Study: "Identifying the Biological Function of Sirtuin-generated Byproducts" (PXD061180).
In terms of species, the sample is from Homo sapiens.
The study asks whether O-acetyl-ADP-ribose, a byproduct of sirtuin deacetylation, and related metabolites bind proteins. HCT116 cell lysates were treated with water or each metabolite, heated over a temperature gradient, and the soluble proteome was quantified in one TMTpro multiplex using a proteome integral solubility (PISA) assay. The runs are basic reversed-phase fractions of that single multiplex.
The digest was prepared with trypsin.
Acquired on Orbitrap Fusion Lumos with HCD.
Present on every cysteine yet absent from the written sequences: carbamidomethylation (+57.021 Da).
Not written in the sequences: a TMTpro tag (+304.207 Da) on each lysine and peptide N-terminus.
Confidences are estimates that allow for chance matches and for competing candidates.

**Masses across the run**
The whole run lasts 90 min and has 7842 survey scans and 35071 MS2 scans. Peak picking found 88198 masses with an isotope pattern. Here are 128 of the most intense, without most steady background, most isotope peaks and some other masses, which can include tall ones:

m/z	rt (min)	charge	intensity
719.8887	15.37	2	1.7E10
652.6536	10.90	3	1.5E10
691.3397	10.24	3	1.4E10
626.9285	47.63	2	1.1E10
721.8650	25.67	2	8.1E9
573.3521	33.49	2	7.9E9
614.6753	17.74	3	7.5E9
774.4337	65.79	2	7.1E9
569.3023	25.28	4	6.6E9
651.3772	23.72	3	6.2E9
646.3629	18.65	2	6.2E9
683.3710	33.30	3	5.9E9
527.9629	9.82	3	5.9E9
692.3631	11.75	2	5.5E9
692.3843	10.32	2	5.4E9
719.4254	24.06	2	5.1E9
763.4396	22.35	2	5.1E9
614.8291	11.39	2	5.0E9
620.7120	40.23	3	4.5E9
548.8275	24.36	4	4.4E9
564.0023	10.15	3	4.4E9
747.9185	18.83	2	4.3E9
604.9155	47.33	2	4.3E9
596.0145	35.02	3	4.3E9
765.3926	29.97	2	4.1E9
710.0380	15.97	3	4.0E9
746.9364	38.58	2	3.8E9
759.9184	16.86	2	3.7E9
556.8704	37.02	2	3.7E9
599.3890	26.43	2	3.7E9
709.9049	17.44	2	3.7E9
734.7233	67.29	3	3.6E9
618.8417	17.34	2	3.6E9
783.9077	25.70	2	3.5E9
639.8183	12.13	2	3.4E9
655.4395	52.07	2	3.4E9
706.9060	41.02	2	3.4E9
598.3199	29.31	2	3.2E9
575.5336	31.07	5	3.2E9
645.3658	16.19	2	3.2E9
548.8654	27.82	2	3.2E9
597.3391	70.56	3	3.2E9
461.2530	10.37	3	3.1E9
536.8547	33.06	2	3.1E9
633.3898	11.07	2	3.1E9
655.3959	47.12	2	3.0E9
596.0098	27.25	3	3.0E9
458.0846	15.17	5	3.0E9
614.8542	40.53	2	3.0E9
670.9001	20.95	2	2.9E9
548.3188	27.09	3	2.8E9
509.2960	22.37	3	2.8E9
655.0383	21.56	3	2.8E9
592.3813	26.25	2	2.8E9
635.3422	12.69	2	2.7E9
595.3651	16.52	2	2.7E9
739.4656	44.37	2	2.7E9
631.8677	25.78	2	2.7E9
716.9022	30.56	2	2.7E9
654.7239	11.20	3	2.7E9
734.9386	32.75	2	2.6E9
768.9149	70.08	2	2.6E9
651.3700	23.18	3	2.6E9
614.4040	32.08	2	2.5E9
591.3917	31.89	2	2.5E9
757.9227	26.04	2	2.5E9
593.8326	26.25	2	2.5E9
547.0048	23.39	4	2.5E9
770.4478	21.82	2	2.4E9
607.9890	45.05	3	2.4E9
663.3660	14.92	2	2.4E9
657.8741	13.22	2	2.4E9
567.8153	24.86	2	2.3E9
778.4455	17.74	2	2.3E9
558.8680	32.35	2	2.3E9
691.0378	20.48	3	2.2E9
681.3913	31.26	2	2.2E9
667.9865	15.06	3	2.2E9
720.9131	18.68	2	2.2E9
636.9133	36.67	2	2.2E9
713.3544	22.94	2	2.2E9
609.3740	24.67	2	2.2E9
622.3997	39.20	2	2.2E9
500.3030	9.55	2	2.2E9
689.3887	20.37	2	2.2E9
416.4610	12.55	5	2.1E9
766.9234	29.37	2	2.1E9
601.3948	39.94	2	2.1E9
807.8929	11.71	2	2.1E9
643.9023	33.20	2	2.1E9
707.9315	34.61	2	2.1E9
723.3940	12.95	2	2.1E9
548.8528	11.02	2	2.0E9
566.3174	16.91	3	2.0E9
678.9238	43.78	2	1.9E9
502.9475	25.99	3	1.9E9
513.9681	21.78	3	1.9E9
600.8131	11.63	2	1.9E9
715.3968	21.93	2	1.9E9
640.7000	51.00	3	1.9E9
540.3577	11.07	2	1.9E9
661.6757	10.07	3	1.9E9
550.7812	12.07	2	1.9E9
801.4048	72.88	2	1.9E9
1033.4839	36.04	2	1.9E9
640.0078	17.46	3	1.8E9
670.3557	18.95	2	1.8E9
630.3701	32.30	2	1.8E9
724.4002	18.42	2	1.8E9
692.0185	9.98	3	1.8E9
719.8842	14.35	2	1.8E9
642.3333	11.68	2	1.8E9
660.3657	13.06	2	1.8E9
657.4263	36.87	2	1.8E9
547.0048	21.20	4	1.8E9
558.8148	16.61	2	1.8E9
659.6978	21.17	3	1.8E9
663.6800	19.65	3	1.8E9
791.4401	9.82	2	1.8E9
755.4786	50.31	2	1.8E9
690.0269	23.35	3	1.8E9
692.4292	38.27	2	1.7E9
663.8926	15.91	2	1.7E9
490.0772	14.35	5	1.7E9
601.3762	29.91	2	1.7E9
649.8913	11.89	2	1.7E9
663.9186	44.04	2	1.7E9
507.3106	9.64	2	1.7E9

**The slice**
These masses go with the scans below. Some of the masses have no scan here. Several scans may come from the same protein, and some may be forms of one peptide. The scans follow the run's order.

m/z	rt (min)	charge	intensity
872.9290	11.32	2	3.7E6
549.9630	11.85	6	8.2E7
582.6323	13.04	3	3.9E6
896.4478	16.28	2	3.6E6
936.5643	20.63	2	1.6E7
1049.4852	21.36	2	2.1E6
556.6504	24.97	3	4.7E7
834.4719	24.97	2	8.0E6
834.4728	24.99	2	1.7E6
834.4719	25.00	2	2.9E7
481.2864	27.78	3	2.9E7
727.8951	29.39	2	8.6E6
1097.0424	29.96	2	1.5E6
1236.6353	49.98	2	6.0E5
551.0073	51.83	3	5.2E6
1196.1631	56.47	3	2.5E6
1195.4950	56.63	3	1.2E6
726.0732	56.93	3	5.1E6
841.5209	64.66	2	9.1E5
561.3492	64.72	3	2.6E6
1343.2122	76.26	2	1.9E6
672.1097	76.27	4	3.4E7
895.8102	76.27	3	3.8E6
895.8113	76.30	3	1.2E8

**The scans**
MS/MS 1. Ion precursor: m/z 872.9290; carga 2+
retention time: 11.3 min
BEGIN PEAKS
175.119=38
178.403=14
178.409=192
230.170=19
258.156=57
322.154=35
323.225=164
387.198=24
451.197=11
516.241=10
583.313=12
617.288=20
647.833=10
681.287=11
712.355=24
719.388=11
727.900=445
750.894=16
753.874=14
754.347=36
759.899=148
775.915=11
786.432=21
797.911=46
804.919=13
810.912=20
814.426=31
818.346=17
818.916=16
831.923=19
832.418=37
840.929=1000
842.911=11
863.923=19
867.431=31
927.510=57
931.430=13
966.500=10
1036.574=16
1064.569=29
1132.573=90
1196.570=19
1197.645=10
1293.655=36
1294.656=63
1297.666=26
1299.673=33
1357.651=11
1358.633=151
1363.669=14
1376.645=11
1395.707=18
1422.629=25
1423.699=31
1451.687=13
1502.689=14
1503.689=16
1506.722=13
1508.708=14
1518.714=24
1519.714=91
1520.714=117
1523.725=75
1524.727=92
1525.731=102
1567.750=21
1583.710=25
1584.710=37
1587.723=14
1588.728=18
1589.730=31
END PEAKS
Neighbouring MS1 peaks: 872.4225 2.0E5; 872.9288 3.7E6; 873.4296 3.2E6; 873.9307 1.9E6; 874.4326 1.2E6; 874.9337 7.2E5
Identified fragments:
m/z 175.119: y1+
m/z 258.156: y2-CH4SO+
m/z 322.154: y2+
m/z 387.198: y3-CH4SO+
m/z 451.197: y3+
m/z 516.241: y4-CH4SO+
m/z 583.313: b8++
m/z 617.288: y5-CH4SO+
m/z 647.833: b9++
m/z 681.287: y5+
m/z 712.355: b10++
m/z 754.347: y6-CH4SO+
m/z 786.432: a5+
m/z 814.426: b5+
m/z 818.346: y6+
m/z 840.929: prec-CH4SO++
m/z 863.923: prec-H2O++
m/z 867.431: y7-CH4SO+
m/z 927.510: b6+
m/z 931.430: y7+
m/z 966.500: y8-CH4SO+
m/z 1036.574: a7+
m/z 1064.569: b7+
m/z 1196.570: y10-H2O+
m/z 1294.656: b9+
m/z 1395.707: a10+
m/z 1423.699: b10+
Top hit: Q[Ammonia-loss]DPSVLHTEEM[Oxidation]R [0.40]; alternatively another sequence or form [0.60]
Protein: Hsc70-interacting protein (ST13, P50502) (or a close relative), if the peptide is right

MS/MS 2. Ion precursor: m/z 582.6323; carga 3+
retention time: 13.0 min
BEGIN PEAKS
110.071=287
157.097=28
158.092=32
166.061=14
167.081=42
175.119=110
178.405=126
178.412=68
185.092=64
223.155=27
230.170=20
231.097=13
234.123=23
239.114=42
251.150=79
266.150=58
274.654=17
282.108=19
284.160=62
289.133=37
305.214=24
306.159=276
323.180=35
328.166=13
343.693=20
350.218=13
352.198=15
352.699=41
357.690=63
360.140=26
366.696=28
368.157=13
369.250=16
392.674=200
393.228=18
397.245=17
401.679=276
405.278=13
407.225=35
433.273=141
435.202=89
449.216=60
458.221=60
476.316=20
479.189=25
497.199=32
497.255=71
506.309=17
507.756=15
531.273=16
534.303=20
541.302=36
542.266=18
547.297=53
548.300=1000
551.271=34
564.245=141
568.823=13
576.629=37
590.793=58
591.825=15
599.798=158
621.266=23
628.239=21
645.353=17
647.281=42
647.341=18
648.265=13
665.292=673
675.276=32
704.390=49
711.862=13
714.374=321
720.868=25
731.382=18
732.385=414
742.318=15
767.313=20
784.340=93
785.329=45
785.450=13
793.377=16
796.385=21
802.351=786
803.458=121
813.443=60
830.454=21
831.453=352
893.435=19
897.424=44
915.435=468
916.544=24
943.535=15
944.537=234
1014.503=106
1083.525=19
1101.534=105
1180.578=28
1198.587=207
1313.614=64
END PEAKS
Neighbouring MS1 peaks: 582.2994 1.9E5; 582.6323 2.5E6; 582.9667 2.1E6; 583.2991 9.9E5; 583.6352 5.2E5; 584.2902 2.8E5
Identified fragments:
m/z 110.071: imm(H)
m/z 157.097: internal-PS-CO
m/z 158.092: y1-NH3+
m/z 167.081: internal-PS-H2O
m/z 175.119: y1+
m/z 185.092: internal-PS
m/z 223.155: internal-LH-CO
m/z 231.097: internal-TE
m/z 239.114: internal-HT
m/z 251.150: internal-LH
m/z 266.150: internal-PSV-H2O
m/z 284.160: internal-PSV
m/z 289.133: y2-NH3+
m/z 305.214: cleaved tag
m/z 306.159: y2+
m/z 350.218: internal-VLH
m/z 352.198: internal-LHT
m/z 360.140: internal-TEE
m/z 368.157: internal-HTE
m/z 392.674: y6-H2O++
m/z 397.245: internal-PSVL
m/z 401.679: y6++
m/z 405.278: a1+
m/z 433.273: b1+
m/z 435.202: y3+
m/z 449.216: y7-H2O++
m/z 458.221: y7++
m/z 497.199: internal-HTEE
m/z 507.756: y8++
m/z 531.273: b2-NH3+
m/z 534.303: internal-PSVLH
m/z 541.302: b7++
m/z 542.266: y9-H2O++
m/z 548.300: b2+
m/z 551.271: y9++
m/z 564.245: y4+
m/z 576.629: prec-H2O+++
m/z 590.793: y10-H2O++
m/z 591.825: b8++
m/z 599.798: y10++
m/z 645.353: b3+
m/z 647.281: y5-H2O+
m/z 647.341: b9-H2O++
m/z 648.265: y5-NH3+
m/z 665.292: y5+
m/z 704.390: a4+
m/z 711.862: b10-H2O++
m/z 714.374: b4-H2O+
m/z 720.868: b10++
m/z 732.385: b4+
m/z 784.340: y6-H2O+
m/z 785.329: y6-NH3+
m/z 802.351: y6+
m/z 803.458: a5+
m/z 813.443: b5-H2O+
m/z 831.453: b5+
m/z 897.424: y7-H2O+
m/z 915.435: y7+
m/z 916.544: a6+
m/z 944.537: b6+
m/z 1014.503: y8+
m/z 1083.525: y9-H2O+
m/z 1101.534: y9+
m/z 1180.578: y10-H2O+
m/z 1198.587: y10+
m/z 1313.614: y11+
Top hit: QDPSVLHTEEMR [0.99]
Protein: Hsc70-interacting protein (ST13, P50502) (or a close relative)

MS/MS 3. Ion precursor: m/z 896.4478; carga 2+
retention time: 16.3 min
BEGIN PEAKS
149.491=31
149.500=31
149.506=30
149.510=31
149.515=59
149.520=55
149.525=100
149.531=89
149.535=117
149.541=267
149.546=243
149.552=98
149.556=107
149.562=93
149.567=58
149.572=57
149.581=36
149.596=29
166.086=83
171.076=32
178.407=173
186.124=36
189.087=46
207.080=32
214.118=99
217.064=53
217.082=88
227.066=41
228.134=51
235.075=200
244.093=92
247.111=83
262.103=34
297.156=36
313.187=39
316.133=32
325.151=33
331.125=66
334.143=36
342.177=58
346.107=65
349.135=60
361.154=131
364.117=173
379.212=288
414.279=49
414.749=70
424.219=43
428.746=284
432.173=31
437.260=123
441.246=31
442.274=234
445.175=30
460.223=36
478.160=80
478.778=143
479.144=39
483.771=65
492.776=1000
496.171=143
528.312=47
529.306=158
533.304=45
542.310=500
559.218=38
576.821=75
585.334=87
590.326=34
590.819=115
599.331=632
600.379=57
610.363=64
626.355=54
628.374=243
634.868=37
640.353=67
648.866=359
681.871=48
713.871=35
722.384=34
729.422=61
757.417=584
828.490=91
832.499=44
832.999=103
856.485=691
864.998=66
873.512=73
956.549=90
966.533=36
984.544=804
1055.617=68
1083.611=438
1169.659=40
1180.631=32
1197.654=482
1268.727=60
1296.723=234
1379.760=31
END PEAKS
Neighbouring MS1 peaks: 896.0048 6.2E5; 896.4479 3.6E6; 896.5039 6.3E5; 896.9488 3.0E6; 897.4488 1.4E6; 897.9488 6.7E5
Identified fragments:
m/z 186.124: internal-VN-CO
m/z 189.087: internal-SE-CO
m/z 207.080: internal-M[Oxidation]S-CO
m/z 214.118: internal-VN
m/z 217.064: internal-M[Oxidation]S-H2O
m/z 217.082: internal-SE
m/z 228.134: internal-VQ
m/z 235.075: internal-M[Oxidation]S
m/z 244.093: y2-H2O+
m/z 247.111: internal-VM[Oxidation]
m/z 262.103: y2+
m/z 313.187: internal-VNV
m/z 316.133: internal-VM[Oxidation]S-H2O
m/z 331.125: y3-H2O+
m/z 334.143: internal-VM[Oxidation]S
m/z 342.177: internal-QVN
m/z 346.107: internal-M[Oxidation]SE-H2O
m/z 349.135: y3+
m/z 361.154: internal-NVM[Oxidation]
m/z 364.117: internal-M[Oxidation]SE
m/z 414.279: a1+
m/z 432.173: y4-CH4SO+
m/z 441.246: internal-VQVN
m/z 442.274: b1+
m/z 460.223: internal-VNVM[Oxidation]
m/z 478.160: y4-H2O+
m/z 479.144: y4-NH3+
m/z 483.771: b6-H2O++
m/z 492.776: b6++
m/z 496.171: y4+
m/z 529.306: b2+
m/z 533.304: b7-H2O++
m/z 542.310: b7++
m/z 590.326: b8-H2O++
m/z 590.819: b8-NH3++
m/z 599.331: b8++
m/z 600.379: a3+
m/z 610.363: b3-H2O+
m/z 628.374: b3+
m/z 640.353: b9-NH3++
m/z 648.866: b9++
m/z 713.871: b10-NH3++
m/z 722.384: b10++
m/z 729.422: a4+
m/z 757.417: b4+
m/z 828.490: a5+
m/z 856.485: b5+
m/z 956.549: a6+
m/z 966.533: b6-H2O+
m/z 984.544: b6+
m/z 1055.617: a7+
m/z 1083.611: b7+
m/z 1169.659: a8+
m/z 1180.631: b8-NH3+
m/z 1197.654: b8+
m/z 1268.727: a9+
m/z 1296.723: b9+
m/z 1379.760: b10-CH4SO+
Top hit: HSVEVQVNVM[Oxidation]SEN [0.99]
Protein: Cytosolic acyl coenzyme A thioester hydrolase (ACOT7, O00154)

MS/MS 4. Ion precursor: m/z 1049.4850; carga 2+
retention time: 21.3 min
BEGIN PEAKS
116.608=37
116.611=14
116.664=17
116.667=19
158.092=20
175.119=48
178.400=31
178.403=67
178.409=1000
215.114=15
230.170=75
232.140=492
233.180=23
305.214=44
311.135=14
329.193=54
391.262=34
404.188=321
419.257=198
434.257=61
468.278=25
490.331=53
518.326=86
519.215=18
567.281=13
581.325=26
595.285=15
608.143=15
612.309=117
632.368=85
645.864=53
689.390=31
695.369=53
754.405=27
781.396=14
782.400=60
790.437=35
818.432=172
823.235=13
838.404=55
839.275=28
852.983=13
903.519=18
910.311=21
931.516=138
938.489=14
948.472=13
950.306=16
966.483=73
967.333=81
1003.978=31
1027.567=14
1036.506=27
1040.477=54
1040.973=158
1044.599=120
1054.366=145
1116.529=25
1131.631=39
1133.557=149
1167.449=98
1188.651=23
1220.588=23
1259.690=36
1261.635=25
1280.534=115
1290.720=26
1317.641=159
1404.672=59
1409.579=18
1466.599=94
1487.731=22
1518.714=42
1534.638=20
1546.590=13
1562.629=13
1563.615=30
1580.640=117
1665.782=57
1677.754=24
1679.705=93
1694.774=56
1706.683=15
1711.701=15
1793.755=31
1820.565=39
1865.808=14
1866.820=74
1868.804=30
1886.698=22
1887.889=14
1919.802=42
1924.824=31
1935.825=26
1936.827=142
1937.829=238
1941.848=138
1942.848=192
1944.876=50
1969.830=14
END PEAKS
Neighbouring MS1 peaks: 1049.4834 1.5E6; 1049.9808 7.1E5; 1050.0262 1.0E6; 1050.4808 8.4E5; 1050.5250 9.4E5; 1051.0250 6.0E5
Identified fragments:
m/z 158.092: y1-NH3+
m/z 175.119: y1+
m/z 215.114: y2-NH3+
m/z 232.140: y2+
m/z 305.214: cleaved tag
m/z 391.262: a1+
m/z 404.188: y4+
m/z 419.257: b1+
m/z 490.331: a2+
m/z 518.326: b2+
m/z 519.215: y5+
m/z 632.368: b3+
m/z 689.390: b4+
m/z 790.437: a5+
m/z 818.432: b5+
m/z 839.275: y7+
m/z 903.519: a6+
m/z 910.311: y8+
m/z 931.516: b6+
m/z 950.306: y9-NH3+
m/z 967.333: y9+
m/z 1027.567: b7-NH3+
m/z 1040.477: prec-H2O++
m/z 1040.973: prec-NH3++
m/z 1044.599: b7+
m/z 1054.366: y10+
m/z 1131.631: b8+
m/z 1167.449: y11+
m/z 1188.651: b9+
m/z 1259.690: b10+
m/z 1280.534: y12+
m/z 1409.579: y13+
m/z 1466.599: y14+
m/z 1562.629: y15-H2O+
m/z 1563.615: y15-NH3+
m/z 1580.640: y15+
m/z 1677.754: b13-NH3+
m/z 1679.705: y16+
m/z 1694.774: b13+
m/z 1866.820: b15+
Top hit: NVNGELLSGACCDGDGR [0.99]
Protein: Protein jagged-2 (JAG2, Q9Y219)

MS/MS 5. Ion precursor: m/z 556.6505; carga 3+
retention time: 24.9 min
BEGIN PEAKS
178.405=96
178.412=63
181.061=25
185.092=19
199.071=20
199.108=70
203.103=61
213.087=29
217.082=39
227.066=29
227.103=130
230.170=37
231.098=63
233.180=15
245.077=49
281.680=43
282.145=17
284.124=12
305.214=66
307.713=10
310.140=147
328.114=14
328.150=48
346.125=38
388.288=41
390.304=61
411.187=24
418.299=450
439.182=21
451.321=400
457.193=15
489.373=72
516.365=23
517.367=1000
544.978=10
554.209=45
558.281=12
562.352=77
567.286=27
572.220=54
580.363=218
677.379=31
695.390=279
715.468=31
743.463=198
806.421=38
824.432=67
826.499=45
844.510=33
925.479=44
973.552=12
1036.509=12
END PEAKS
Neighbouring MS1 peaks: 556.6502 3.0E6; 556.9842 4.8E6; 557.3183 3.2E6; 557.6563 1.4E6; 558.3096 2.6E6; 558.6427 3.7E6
Identified fragments:
m/z 199.108: internal-PE-CO
m/z 203.103: internal-ET-CO
m/z 213.087: internal-ET-H2O
m/z 217.082: internal-ED-CO
m/z 227.066: internal-ED-H2O
m/z 227.103: internal-PE
m/z 231.098: internal-ET
m/z 245.077: internal-ED
m/z 281.680: y2-H2O++
m/z 305.214: cleaved tag
m/z 310.140: internal-PET-H2O
m/z 328.114: internal-TED-H2O
m/z 328.150: internal-PET
m/z 346.125: internal-TED
m/z 390.304: a1+
m/z 418.299: b1+
m/z 451.321: y1+
m/z 457.193: internal-PETE
m/z 489.373: a2+
m/z 517.367: b2+
m/z 562.352: y2-H2O+
m/z 567.286: y7-H2O++
m/z 572.220: internal-PETED
m/z 580.363: y2+
m/z 677.379: y3-H2O+
m/z 695.390: y3+
m/z 715.468: a4+
m/z 743.463: b4+
m/z 806.421: y4-H2O+
m/z 824.432: y4+
m/z 826.499: b5-H2O+
m/z 844.510: b5+
m/z 925.479: y5+
m/z 973.552: b6+
m/z 1036.509: y6-H2O+
Top hit: LVPETEDEK [0.99]
Protein: Cytosolic acyl coenzyme A thioester hydrolase (ACOT7, O00154)

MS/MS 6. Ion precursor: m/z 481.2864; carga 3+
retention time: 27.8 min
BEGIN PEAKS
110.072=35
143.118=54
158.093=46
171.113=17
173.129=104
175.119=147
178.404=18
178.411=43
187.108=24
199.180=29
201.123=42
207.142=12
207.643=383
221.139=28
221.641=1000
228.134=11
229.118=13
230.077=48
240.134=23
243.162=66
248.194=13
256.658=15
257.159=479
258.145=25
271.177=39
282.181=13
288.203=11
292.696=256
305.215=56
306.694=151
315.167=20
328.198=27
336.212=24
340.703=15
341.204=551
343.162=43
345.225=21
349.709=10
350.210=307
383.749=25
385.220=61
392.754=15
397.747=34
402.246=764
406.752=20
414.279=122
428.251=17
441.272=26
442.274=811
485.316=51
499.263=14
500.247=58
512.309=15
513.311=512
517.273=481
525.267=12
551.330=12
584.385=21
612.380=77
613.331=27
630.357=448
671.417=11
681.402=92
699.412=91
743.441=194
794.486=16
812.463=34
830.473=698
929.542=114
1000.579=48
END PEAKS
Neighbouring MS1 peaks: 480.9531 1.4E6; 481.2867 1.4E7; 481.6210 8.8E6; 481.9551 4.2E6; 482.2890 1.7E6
Identified fragments:
m/z 110.072: imm(H)
m/z 143.118: internal-AV-CO
m/z 158.093: y1-NH3+
m/z 171.113: internal-AV
m/z 173.129: internal-SL-CO
m/z 175.119: y1+
m/z 187.108: internal-VS
m/z 201.123: internal-SL
m/z 221.641: b1++
m/z 228.134: internal-GGL
m/z 229.118: internal-LD
m/z 230.077: internal-DGG
m/z 240.134: internal-AVS-H2O
m/z 257.159: b2++
m/z 258.145: internal-AVS
m/z 271.177: y2-NH3+
m/z 288.203: y2+
m/z 305.215: cleaved tag
m/z 306.694: b3++
m/z 328.198: y3-NH3+
m/z 341.204: b4-H2O++
m/z 343.162: internal-LDGG
m/z 345.225: y3+
m/z 350.210: b4++
m/z 385.220: y4-NH3+
m/z 397.747: b5-H2O++
m/z 402.246: y4+
m/z 406.752: b5++
m/z 414.279: a1+
m/z 442.274: b1+
m/z 485.316: a2+
m/z 499.263: y5-H2O+
m/z 500.247: y5-NH3+
m/z 513.311: b2+
m/z 517.273: y5+
m/z 584.385: a3+
m/z 612.380: b3+
m/z 613.331: y6-NH3+
m/z 630.357: y6+
m/z 671.417: a4+
m/z 681.402: b4-H2O+
m/z 699.412: b4+
m/z 743.441: y7+
m/z 794.486: b5-H2O+
m/z 812.463: y8-H2O+
m/z 830.473: y8+
m/z 929.542: y9+
m/z 1000.579: y10+
Top hit: HAVSLLDGGLR [0.99]
Protein: 3-mercaptopyruvate sulfurtransferase (MPST, P25325)

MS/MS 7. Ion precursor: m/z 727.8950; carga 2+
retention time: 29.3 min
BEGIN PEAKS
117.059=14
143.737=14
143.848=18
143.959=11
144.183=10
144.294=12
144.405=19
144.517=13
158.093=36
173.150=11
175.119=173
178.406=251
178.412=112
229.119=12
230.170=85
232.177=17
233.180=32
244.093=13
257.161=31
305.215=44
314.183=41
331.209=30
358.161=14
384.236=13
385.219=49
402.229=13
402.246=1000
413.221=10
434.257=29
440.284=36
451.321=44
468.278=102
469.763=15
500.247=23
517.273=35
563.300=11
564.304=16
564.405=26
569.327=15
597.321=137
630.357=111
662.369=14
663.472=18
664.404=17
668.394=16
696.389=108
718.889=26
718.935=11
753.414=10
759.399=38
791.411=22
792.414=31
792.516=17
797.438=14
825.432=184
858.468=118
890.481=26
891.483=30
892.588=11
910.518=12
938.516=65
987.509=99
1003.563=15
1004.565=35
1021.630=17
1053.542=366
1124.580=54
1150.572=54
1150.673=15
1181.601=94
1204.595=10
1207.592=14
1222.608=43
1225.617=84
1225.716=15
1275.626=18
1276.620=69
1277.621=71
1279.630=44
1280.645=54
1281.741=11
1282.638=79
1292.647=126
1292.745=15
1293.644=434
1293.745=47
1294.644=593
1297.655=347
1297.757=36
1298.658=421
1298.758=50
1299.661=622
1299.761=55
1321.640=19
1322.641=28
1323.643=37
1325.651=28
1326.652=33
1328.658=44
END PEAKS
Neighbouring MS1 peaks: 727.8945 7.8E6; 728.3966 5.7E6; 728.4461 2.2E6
Identified fragments:
m/z 158.093: y1-NH3+
m/z 175.119: y1+
m/z 244.093: internal-DAG
m/z 257.161: y2-NH3+
m/z 305.215: cleaved tag
m/z 314.183: y3-NH3+
m/z 331.209: y3+
m/z 358.161: internal-EVE
m/z 384.236: y4-H2O+
m/z 385.219: y4-NH3+
m/z 402.246: y4+
m/z 440.284: a1+
m/z 468.278: b1+
m/z 500.247: y5-NH3+
m/z 517.273: y5+
m/z 569.327: a2+
m/z 597.321: b2+
m/z 630.357: y6+
m/z 668.394: a3+
m/z 696.389: b3+
m/z 718.889: prec-H2O++
m/z 759.399: y7+
m/z 797.438: a4+
m/z 825.432: b4+
m/z 858.468: y8+
m/z 910.518: a5+
m/z 938.516: b5+
m/z 987.509: y9+
m/z 1053.542: b6+
m/z 1124.580: b7+
m/z 1181.601: b8+
Top hit: YEVELDAGVR [0.99]
Protein: Solute carrier organic anion transporter family member 4A1 (SLCO4A1, Q96BD0)

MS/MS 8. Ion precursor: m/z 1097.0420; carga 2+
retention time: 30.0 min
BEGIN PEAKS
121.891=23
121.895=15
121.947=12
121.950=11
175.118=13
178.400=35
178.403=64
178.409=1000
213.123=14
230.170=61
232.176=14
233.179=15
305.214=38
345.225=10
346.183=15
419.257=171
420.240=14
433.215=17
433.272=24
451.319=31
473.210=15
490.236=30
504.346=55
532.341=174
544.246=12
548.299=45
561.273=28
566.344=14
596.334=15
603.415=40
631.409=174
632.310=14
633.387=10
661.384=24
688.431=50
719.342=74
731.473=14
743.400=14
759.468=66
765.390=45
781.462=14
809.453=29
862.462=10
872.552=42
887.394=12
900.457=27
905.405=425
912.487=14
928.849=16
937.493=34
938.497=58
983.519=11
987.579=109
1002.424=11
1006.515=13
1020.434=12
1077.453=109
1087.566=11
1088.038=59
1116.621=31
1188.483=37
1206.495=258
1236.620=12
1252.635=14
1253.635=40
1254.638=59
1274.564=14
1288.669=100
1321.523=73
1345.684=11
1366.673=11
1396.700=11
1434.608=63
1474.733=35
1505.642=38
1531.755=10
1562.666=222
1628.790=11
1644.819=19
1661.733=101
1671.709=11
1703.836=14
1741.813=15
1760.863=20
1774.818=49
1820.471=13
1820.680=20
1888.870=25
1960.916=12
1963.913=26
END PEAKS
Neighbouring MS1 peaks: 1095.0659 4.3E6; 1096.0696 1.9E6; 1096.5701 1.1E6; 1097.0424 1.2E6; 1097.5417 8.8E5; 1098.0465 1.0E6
Identified fragments:
m/z 175.118: y1+
m/z 305.214: cleaved tag
m/z 346.183: y4+
m/z 419.257: b1+
m/z 433.215: y5+
m/z 473.210: y6-NH3+
m/z 490.236: y6+
m/z 504.346: a2+
m/z 532.341: b2+
m/z 544.246: y7-NH3+
m/z 561.273: y7+
m/z 603.415: a3+
m/z 631.409: b3+
m/z 632.310: y8+
m/z 688.431: b4+
m/z 719.342: y9+
m/z 731.473: a5+
m/z 759.468: b5+
m/z 872.552: b6+
m/z 887.394: y11-H2O+
m/z 905.405: y11+
m/z 987.579: b7+
m/z 1002.424: y12-H2O+
m/z 1020.434: y12+
m/z 1077.453: y13+
m/z 1088.038: prec-H2O++
m/z 1116.621: b8+
m/z 1188.483: y14-H2O+
m/z 1206.495: y14+
m/z 1288.669: b10+
m/z 1321.523: y15+
m/z 1345.684: b11+
m/z 1434.608: y16+
m/z 1474.733: b12+
m/z 1505.642: y17+
m/z 1562.666: y18+
m/z 1661.733: y19+
m/z 1703.836: b15+
m/z 1760.863: b16+
m/z 1774.818: y20+
Top hit: NLVGALDEGDGESAAGSGGGR [0.99]
Protein: Ankyrin repeat domain-containing protein SOWAHC (SOWAHC, Q53LP3)

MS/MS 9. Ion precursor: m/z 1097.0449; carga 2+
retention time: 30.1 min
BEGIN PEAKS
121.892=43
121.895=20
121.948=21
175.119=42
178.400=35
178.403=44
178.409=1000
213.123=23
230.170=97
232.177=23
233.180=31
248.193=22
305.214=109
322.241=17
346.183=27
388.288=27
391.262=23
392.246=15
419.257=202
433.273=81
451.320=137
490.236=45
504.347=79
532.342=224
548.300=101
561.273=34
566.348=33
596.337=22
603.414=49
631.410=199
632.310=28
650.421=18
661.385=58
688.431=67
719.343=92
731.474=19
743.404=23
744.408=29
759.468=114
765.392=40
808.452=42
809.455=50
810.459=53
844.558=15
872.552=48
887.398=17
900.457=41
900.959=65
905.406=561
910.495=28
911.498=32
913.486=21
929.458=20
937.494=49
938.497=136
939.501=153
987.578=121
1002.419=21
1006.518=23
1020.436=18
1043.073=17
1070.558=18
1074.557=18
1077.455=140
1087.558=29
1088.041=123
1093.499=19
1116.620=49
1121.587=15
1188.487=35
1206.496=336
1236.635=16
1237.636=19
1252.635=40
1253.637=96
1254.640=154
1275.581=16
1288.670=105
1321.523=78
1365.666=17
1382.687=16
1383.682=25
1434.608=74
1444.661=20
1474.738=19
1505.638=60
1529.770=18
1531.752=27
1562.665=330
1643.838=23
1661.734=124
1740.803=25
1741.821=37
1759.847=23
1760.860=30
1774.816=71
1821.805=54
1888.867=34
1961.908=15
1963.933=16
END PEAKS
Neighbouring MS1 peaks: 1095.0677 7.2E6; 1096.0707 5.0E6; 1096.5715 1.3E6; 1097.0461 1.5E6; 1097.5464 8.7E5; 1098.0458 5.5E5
Same precursor as scan 8 and at about the same time. The peaks in common include that scan's y13+, y14+, y15+, y16+, y17+, y18+, y19+ and y20+.
Identified fragments:
m/z 175.119: y1+
m/z 305.214: cleaved tag
m/z 346.183: y4+
m/z 391.262: a1+
m/z 419.257: b1+
m/z 490.236: y6+
m/z 504.347: a2+
m/z 532.342: b2+
m/z 561.273: y7+
m/z 603.414: a3+
m/z 631.410: b3+
m/z 632.310: y8+
m/z 688.431: b4+
m/z 719.343: y9+
m/z 731.474: a5+
m/z 759.468: b5+
m/z 844.558: a6+
m/z 872.552: b6+
m/z 887.398: y11-H2O+
m/z 905.406: y11+
m/z 987.578: b7+
m/z 1002.419: y12-H2O+
m/z 1020.436: y12+
m/z 1077.455: y13+
m/z 1088.041: prec-H2O++
m/z 1116.620: b8+
m/z 1188.487: y14-H2O+
m/z 1206.496: y14+
m/z 1288.670: b10+
m/z 1321.523: y15+
m/z 1434.608: y16+
m/z 1474.738: b12+
m/z 1505.638: y17+
m/z 1562.665: y18+
m/z 1661.734: y19+
m/z 1760.860: b16+
m/z 1774.816: y20+
Top hit: NLVGALDEGDGESAAGSGGGR [0.90]
Protein: Ankyrin repeat domain-containing protein SOWAHC (SOWAHC, Q53LP3)

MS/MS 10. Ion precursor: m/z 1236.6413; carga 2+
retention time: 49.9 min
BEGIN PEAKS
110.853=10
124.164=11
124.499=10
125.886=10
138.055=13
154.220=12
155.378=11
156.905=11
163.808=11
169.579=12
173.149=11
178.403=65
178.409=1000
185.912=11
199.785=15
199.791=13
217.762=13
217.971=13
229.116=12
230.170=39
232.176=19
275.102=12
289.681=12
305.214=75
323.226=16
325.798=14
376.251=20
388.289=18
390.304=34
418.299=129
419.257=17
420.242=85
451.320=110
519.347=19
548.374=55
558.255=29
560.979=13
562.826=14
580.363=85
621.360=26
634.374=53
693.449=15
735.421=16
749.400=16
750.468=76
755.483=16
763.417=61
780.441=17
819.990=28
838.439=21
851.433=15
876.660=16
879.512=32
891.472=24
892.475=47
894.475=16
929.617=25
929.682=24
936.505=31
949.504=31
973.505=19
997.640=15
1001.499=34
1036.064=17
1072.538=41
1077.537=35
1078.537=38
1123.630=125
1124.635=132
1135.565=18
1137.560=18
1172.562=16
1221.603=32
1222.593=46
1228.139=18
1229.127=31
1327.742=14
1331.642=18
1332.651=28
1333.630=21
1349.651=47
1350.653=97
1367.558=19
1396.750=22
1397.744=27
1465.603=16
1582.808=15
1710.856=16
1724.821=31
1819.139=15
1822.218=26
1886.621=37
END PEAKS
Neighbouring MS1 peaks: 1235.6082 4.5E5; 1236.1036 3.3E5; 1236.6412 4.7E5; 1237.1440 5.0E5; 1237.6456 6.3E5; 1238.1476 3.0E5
Identified fragments:
m/z 305.214: cleaved tag
m/z 390.304: a1+
m/z 418.299: b1+
m/z 451.320: y1+
m/z 519.347: b2+
m/z 580.363: y2+
m/z 634.374: b3+
m/z 693.449: y3+
m/z 735.421: a4+
m/z 750.468: y4+
m/z 763.417: b4+
m/z 879.512: y5+
m/z 891.472: b5+
m/z 1077.537: b7+
m/z 1078.537: b7+ 13C
m/z 1123.630: y7+
m/z 1124.635: y7+ 13C
m/z 1221.603: b9+
m/z 1228.139: prec-NH3++
m/z 1331.642: b10-H2O+
m/z 1332.651: b10-H2O+ 13C
m/z 1349.651: b10+
Top hit: LTDEQGEGSQPFEGLEK [0.99]
Protein: Autophagy-related protein 2 homolog B (ATG2B, Q96BY7)

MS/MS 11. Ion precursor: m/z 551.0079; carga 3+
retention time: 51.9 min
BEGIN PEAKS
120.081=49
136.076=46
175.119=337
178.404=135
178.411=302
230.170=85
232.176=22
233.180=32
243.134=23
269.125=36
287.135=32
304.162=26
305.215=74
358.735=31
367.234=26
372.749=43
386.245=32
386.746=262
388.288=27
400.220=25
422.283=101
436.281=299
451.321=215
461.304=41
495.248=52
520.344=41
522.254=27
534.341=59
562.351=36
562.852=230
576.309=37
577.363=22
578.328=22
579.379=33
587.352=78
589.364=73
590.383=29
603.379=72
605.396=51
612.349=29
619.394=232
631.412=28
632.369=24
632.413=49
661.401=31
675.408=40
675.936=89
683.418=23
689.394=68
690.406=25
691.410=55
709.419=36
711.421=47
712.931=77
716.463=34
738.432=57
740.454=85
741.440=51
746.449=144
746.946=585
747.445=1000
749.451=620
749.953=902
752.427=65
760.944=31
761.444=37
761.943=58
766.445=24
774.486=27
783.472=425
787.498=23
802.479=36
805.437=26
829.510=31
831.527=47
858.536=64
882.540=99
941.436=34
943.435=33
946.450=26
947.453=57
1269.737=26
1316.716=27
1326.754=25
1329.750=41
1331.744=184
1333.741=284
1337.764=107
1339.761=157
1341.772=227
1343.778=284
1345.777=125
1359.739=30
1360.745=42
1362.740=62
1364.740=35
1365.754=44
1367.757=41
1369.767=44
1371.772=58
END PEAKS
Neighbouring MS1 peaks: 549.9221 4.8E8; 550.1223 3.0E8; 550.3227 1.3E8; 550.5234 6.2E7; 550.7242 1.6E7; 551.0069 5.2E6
Identified fragments: no ion series assigned
Top hit: unassigned

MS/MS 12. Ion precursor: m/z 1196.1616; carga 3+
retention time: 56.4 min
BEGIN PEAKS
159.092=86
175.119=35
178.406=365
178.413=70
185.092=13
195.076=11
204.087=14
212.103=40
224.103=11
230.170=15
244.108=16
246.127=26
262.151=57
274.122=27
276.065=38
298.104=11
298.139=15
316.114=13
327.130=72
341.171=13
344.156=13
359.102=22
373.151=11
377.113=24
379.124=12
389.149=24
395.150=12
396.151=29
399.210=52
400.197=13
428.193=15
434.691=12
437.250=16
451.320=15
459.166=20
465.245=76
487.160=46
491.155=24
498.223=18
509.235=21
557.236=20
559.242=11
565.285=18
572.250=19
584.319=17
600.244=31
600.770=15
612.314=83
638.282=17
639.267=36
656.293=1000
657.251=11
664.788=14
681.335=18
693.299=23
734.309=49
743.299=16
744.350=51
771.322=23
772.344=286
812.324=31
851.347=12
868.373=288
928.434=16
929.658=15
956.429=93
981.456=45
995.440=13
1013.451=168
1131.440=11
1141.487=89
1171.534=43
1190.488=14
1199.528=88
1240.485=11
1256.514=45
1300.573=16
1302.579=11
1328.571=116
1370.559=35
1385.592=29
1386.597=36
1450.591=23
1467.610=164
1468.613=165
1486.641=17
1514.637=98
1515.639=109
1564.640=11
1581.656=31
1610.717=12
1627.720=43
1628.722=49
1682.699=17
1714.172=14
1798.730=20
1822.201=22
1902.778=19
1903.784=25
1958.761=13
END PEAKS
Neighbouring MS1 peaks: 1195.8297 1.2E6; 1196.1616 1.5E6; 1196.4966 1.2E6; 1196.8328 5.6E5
Identified fragments:
m/z 159.092: imm(W)
m/z 175.119: y1+
m/z 185.092: internal-PS
m/z 212.103: internal-NP
m/z 244.108: internal-GW
m/z 246.127: internal-LC-CO
m/z 262.151: y2+
m/z 274.122: internal-LC
m/z 276.065: internal-CD
m/z 298.104: internal-EGE-H2O
m/z 316.114: internal-EGE
m/z 327.130: internal-PND
m/z 359.102: internal-CDT-H2O
m/z 373.151: internal-GWE
m/z 377.113: internal-CDT
m/z 389.149: internal-LCD
m/z 395.150: internal-PCH
m/z 399.210: y3+
m/z 428.193: internal-PSGW
m/z 434.691: y7++
m/z 437.250: a1+
m/z 465.245: b1+
m/z 487.160: internal-PNDC
m/z 491.155: internal-CDTN
m/z 557.236: internal-PSGWE
m/z 559.242: y4+
m/z 584.319: a2+
m/z 600.244: internal-PNDCL
m/z 612.314: b2+
m/z 638.282: y5-H2O+
m/z 639.267: y5-NH3+
m/z 656.293: y5+
m/z 734.309: y12++
m/z 744.350: a3+
m/z 771.322: y6+
m/z 772.344: b3+
m/z 851.347: y7-NH3+
m/z 868.373: y7+
m/z 928.434: a5+
m/z 956.429: b5+
m/z 981.456: y8+
m/z 995.440: b6-H2O+
m/z 1013.451: b6+
m/z 1141.487: y9+
m/z 1171.534: a7+
m/z 1199.528: b7+
m/z 1256.514: y10+
m/z 1300.573: a8+
m/z 1328.571: b8+
m/z 1370.559: y11+
m/z 1385.592: b9+
m/z 1386.597: b9+ 13C
m/z 1450.591: y12-NH3+
m/z 1467.610: y12+
m/z 1468.613: y12+ 13C
m/z 1486.641: a10+
m/z 1514.637: b10+
m/z 1515.639: b10+ 13C
m/z 1564.640: y13-NH3+
m/z 1581.656: y13+
m/z 1627.720: b11+
m/z 1628.722: b11+ 13C
m/z 1682.699: y14+
m/z 1902.778: b13+
m/z 1903.784: b13+ 13C
Top hit: CFCPSGWEGELCDTNPNDCLPDPCHSR picked at isotope +2 [0.95]
Protein: Protein jagged-2 (JAG2, Q9Y219)

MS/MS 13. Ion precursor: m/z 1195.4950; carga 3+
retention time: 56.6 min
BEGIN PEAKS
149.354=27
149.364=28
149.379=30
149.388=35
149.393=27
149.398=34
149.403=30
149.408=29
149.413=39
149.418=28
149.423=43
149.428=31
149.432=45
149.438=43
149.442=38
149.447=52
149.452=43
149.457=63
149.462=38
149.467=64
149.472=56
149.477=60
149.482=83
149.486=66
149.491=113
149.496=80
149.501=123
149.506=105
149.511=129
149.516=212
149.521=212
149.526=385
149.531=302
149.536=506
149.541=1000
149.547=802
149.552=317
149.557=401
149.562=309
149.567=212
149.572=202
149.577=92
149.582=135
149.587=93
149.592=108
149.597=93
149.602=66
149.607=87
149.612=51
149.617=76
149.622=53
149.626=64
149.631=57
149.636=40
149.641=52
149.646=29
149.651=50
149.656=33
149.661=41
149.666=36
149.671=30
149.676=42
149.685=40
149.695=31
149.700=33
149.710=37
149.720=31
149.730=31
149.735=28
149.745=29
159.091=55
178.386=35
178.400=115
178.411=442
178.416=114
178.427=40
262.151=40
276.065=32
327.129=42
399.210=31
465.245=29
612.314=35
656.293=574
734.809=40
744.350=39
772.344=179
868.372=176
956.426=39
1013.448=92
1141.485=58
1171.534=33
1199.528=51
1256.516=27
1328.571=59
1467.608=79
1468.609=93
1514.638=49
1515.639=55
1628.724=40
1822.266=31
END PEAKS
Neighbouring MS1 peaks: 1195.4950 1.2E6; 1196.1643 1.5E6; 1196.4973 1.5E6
Identified fragments:
m/z 159.091: imm(W)
m/z 262.151: y2+
m/z 399.210: y3+
m/z 465.245: b1+
m/z 612.314: b2+
m/z 656.293: y5+
m/z 744.350: a3+
m/z 772.344: b3+
m/z 868.372: y7+
m/z 956.426: b5+
m/z 1013.448: b6+
m/z 1141.485: y9+
m/z 1171.534: a7+
m/z 1199.528: b7+
m/z 1256.516: y10+
m/z 1328.571: b8+
m/z 1467.608: y12+
m/z 1468.609: y12+ 13C
m/z 1514.638: b10+
m/z 1515.639: b10+ 13C
Top hit: CFCPSGWEGELCDTNPNDCLPDPCHSR [0.90]
Protein: Protein jagged-2 (JAG2, Q9Y219)

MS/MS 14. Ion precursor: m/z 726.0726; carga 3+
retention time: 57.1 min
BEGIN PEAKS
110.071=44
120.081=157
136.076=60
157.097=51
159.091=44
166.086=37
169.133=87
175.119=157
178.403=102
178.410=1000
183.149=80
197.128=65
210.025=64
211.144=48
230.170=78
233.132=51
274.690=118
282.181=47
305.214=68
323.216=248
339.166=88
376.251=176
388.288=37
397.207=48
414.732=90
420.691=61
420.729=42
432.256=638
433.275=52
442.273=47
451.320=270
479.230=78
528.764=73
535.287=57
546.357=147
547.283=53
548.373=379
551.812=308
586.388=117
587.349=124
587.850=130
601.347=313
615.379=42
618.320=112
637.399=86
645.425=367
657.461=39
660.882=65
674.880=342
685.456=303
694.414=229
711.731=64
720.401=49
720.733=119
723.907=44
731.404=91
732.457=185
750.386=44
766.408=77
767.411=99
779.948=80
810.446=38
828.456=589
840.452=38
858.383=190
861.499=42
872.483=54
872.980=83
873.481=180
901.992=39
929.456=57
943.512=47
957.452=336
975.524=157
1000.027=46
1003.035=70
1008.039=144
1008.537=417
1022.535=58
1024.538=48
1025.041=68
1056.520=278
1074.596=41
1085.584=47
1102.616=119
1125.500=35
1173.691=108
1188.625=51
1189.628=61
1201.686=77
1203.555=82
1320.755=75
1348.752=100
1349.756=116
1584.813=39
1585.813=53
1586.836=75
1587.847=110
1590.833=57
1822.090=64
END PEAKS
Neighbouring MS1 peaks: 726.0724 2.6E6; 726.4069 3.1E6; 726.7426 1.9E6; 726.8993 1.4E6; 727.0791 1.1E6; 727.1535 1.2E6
Identified fragments:
m/z 120.081: imm(F)
m/z 175.119: y1+
m/z 282.181: internal-PLA
m/z 305.214: cleaved tag
m/z 397.207: internal-PLAD
m/z 414.732: y8++
m/z 432.256: y4+
m/z 547.283: y5+
m/z 551.812: b7++
m/z 601.347: b8++
m/z 618.320: y6+
m/z 674.880: b9++
m/z 720.401: prec-NH3+++
m/z 720.733: prec-NH3+++ 13C
m/z 731.404: y7+
m/z 779.948: b11++
m/z 810.446: y8-H2O+
m/z 828.456: y8+
m/z 872.980: b13++
m/z 975.524: y9+
m/z 1074.596: y10+
m/z 1085.584: b7-NH3+
m/z 1102.616: b7+
m/z 1173.691: a8+
m/z 1188.625: y11+
m/z 1189.628: y11+ 13C
m/z 1201.686: b8+
m/z 1320.755: a9+
m/z 1348.752: b9+
m/z 1349.756: b9+ 13C
Top hit: ERPTSLNVFPLADGTVR [0.99]
Protein: C-Jun-amino-terminal kinase-interacting protein 3 (MAPK8IP3, Q9UPT6)

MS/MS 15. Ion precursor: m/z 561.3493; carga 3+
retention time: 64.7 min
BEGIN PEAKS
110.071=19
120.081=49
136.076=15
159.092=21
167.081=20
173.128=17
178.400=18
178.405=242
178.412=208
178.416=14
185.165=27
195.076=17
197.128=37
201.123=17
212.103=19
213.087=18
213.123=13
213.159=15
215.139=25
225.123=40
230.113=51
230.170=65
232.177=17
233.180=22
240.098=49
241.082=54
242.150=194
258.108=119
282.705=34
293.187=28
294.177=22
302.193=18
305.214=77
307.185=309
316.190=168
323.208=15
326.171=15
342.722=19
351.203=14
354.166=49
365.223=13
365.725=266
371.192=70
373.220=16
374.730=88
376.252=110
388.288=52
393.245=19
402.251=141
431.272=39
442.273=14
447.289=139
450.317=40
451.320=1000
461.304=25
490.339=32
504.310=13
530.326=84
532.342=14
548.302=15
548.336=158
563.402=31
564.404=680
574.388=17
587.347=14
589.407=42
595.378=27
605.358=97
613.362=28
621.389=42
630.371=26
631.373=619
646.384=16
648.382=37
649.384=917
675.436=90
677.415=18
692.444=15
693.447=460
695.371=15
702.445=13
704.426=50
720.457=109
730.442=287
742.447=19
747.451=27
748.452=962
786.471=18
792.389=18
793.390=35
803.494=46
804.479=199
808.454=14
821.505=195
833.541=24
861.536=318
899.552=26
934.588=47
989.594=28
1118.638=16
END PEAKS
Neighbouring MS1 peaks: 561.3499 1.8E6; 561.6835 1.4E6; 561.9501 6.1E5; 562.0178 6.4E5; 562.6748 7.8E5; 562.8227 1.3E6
Identified fragments:
m/z 173.128: internal-TV-CO
m/z 185.165: internal-VL-CO
m/z 201.123: internal-TV
m/z 213.159: internal-VL
m/z 230.113: internal-QE-CO
m/z 240.098: internal-QE-H2O
m/z 242.150: internal-LQ
m/z 258.108: internal-QE
m/z 282.705: y2++
m/z 305.214: cleaved tag
m/z 371.192: internal-LQE
m/z 376.252: b1+
m/z 402.251: y4-H2O++
m/z 447.289: b2+
m/z 451.320: y1+
m/z 530.326: b3-H2O+
m/z 548.336: b3+
m/z 564.404: y2+
m/z 621.389: a4+
m/z 631.373: b4-H2O+
m/z 649.384: b4+
m/z 675.436: y3-H2O+
m/z 693.447: y3+
m/z 720.457: a5+
m/z 730.442: b5-H2O+
m/z 748.452: b5+
m/z 803.494: y4-H2O+
m/z 804.479: y4-NH3+
m/z 821.505: y4+
m/z 833.541: a6+
m/z 861.536: b6+
m/z 934.588: y5+
m/z 989.594: b7+
m/z 1118.638: b8+
Top hit: AATTVLQELK [0.99]
Protein: Double-stranded RNA-binding protein Staufen homolog 2 (STAU2, Q9NUL3)

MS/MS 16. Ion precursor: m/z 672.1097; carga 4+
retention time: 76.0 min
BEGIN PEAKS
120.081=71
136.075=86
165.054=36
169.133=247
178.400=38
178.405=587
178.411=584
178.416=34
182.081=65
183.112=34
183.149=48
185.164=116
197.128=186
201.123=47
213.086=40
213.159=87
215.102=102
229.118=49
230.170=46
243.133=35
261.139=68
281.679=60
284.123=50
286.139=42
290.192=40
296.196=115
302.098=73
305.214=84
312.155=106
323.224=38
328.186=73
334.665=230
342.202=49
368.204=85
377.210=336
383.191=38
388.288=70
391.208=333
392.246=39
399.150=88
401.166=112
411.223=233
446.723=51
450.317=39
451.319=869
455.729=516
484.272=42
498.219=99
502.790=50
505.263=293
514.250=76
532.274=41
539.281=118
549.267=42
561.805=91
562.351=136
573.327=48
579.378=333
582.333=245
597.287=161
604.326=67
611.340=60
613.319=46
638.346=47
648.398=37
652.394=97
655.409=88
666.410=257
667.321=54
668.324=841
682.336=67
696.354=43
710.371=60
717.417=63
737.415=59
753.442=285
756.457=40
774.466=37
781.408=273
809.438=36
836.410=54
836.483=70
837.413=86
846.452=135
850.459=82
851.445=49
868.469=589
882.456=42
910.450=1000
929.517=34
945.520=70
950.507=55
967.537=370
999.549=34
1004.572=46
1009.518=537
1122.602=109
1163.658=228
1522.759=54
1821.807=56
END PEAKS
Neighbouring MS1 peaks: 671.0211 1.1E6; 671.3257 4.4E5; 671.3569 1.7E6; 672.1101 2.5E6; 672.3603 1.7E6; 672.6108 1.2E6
Identified fragments:
m/z 169.133: internal-PV-CO
m/z 185.164: internal-VL-CO
m/z 197.128: internal-PV
m/z 201.123: internal-EV-CO
m/z 213.086: internal-DP
m/z 213.159: internal-VL
m/z 215.102: internal-VD
m/z 229.118: internal-EV
m/z 243.133: internal-EI
m/z 281.679: y2-NH3++
m/z 284.123: internal-ADP
m/z 286.139: internal-VDA
m/z 290.192: y2++
m/z 296.196: internal-PVV
m/z 302.098: internal-DAD
m/z 305.214: cleaved tag
m/z 312.155: internal-DPV
m/z 328.186: internal-LVD
m/z 342.202: internal-IEV
m/z 383.191: internal-ADPV
m/z 392.246: b1+
m/z 399.150: internal-DADP
m/z 401.166: internal-VDAD
m/z 411.223: internal-DPVV
m/z 451.319: y1+
m/z 484.272: y6++
m/z 539.281: b2+
m/z 562.351: y2-NH3+
m/z 573.327: y8-H2O++
m/z 579.378: y2+
m/z 582.333: y8++
m/z 604.326: b3-CH4SO+
m/z 648.398: y3-H2O+
m/z 666.410: y3+
m/z 668.324: b3+
m/z 753.442: y4+
m/z 781.408: b4+
m/z 846.452: b5-CH4SO+
m/z 850.459: y5-H2O+
m/z 851.445: y5-NH3+
m/z 868.469: y5+
m/z 882.456: a5+
m/z 910.450: b5+
m/z 945.520: b6-CH4SO+
m/z 950.507: y6-NH3+
m/z 967.537: y6+
m/z 1009.518: b6+
m/z 1122.602: b7+
m/z 1163.658: y8+
m/z 1522.759: b11+
Top hit: SM[Oxidation]EIEVLVDADPVVDSSQK [0.99]
Protein: Cytosolic acyl coenzyme A thioester hydrolase (ACOT7, O00154)

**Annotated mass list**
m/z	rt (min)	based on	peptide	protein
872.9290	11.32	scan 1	Q[Ammonia-loss]DPSVLHTEEM[Oxidation]R (only a guess)	ST13 (or a close relative), if the peptide is right
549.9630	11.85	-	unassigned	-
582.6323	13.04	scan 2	QDPSVLHTEEMR	ST13 (or a close relative)
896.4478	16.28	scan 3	HSVEVQVNVM[Oxidation]SEN	ACOT7
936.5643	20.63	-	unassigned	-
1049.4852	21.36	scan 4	NVNGELLSGACCDGDGR	JAG2
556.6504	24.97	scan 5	LVPETEDEK	ACOT7
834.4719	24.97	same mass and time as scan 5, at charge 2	LVPETEDEK	ACOT7
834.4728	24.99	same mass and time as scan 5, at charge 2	LVPETEDEK	ACOT7
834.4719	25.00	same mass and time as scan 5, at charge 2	LVPETEDEK	ACOT7
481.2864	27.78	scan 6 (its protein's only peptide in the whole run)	HAVSLLDGGLR	MPST (rests on one peptide)
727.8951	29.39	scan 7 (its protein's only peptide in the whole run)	YEVELDAGVR	SLCO4A1 (rests on one peptide)
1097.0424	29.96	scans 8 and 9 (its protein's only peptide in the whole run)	NLVGALDEGDGESAAGSGGGR	SOWAHC (rests on one peptide)
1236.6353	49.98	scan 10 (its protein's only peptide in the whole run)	LTDEQGEGSQPFEGLEK	ATG2B (rests on one peptide)
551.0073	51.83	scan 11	unassigned	-
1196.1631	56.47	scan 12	CFCPSGWEGELCDTNPNDCLPDPCHSR picked at isotope +2	JAG2
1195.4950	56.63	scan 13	CFCPSGWEGELCDTNPNDCLPDPCHSR	JAG2
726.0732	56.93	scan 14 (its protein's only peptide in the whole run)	ERPTSLNVFPLADGTVR	MAPK8IP3 (rests on one peptide)
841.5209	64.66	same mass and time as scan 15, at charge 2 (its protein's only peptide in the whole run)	AATTVLQELK	STAU2 (rests on one peptide)
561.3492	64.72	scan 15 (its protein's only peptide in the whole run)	AATTVLQELK	STAU2 (rests on one peptide)
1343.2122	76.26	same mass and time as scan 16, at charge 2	SM[Oxidation]EIEVLVDADPVVDSSQK	ACOT7
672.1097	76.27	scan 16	SM[Oxidation]EIEVLVDADPVVDSSQK	ACOT7
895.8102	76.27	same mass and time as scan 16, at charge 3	SM[Oxidation]EIEVLVDADPVVDSSQK	ACOT7
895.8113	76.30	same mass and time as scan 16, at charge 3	SM[Oxidation]EIEVLVDADPVVDSSQK	ACOT7

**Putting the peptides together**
- Scans 3, 5 and 16: 3 peptides of Cytosolic acyl coenzyme A thioester hydrolase (ACOT7, O00154). These scans cover residues 134-146, 303-321 and 347-355 of its 380 residues.
- Scans 4, 12 and 13: 2 peptides of Protein jagged-2 (JAG2, Q9Y219). These scans cover residues 39-55 and 660-686 of its 1238 residues.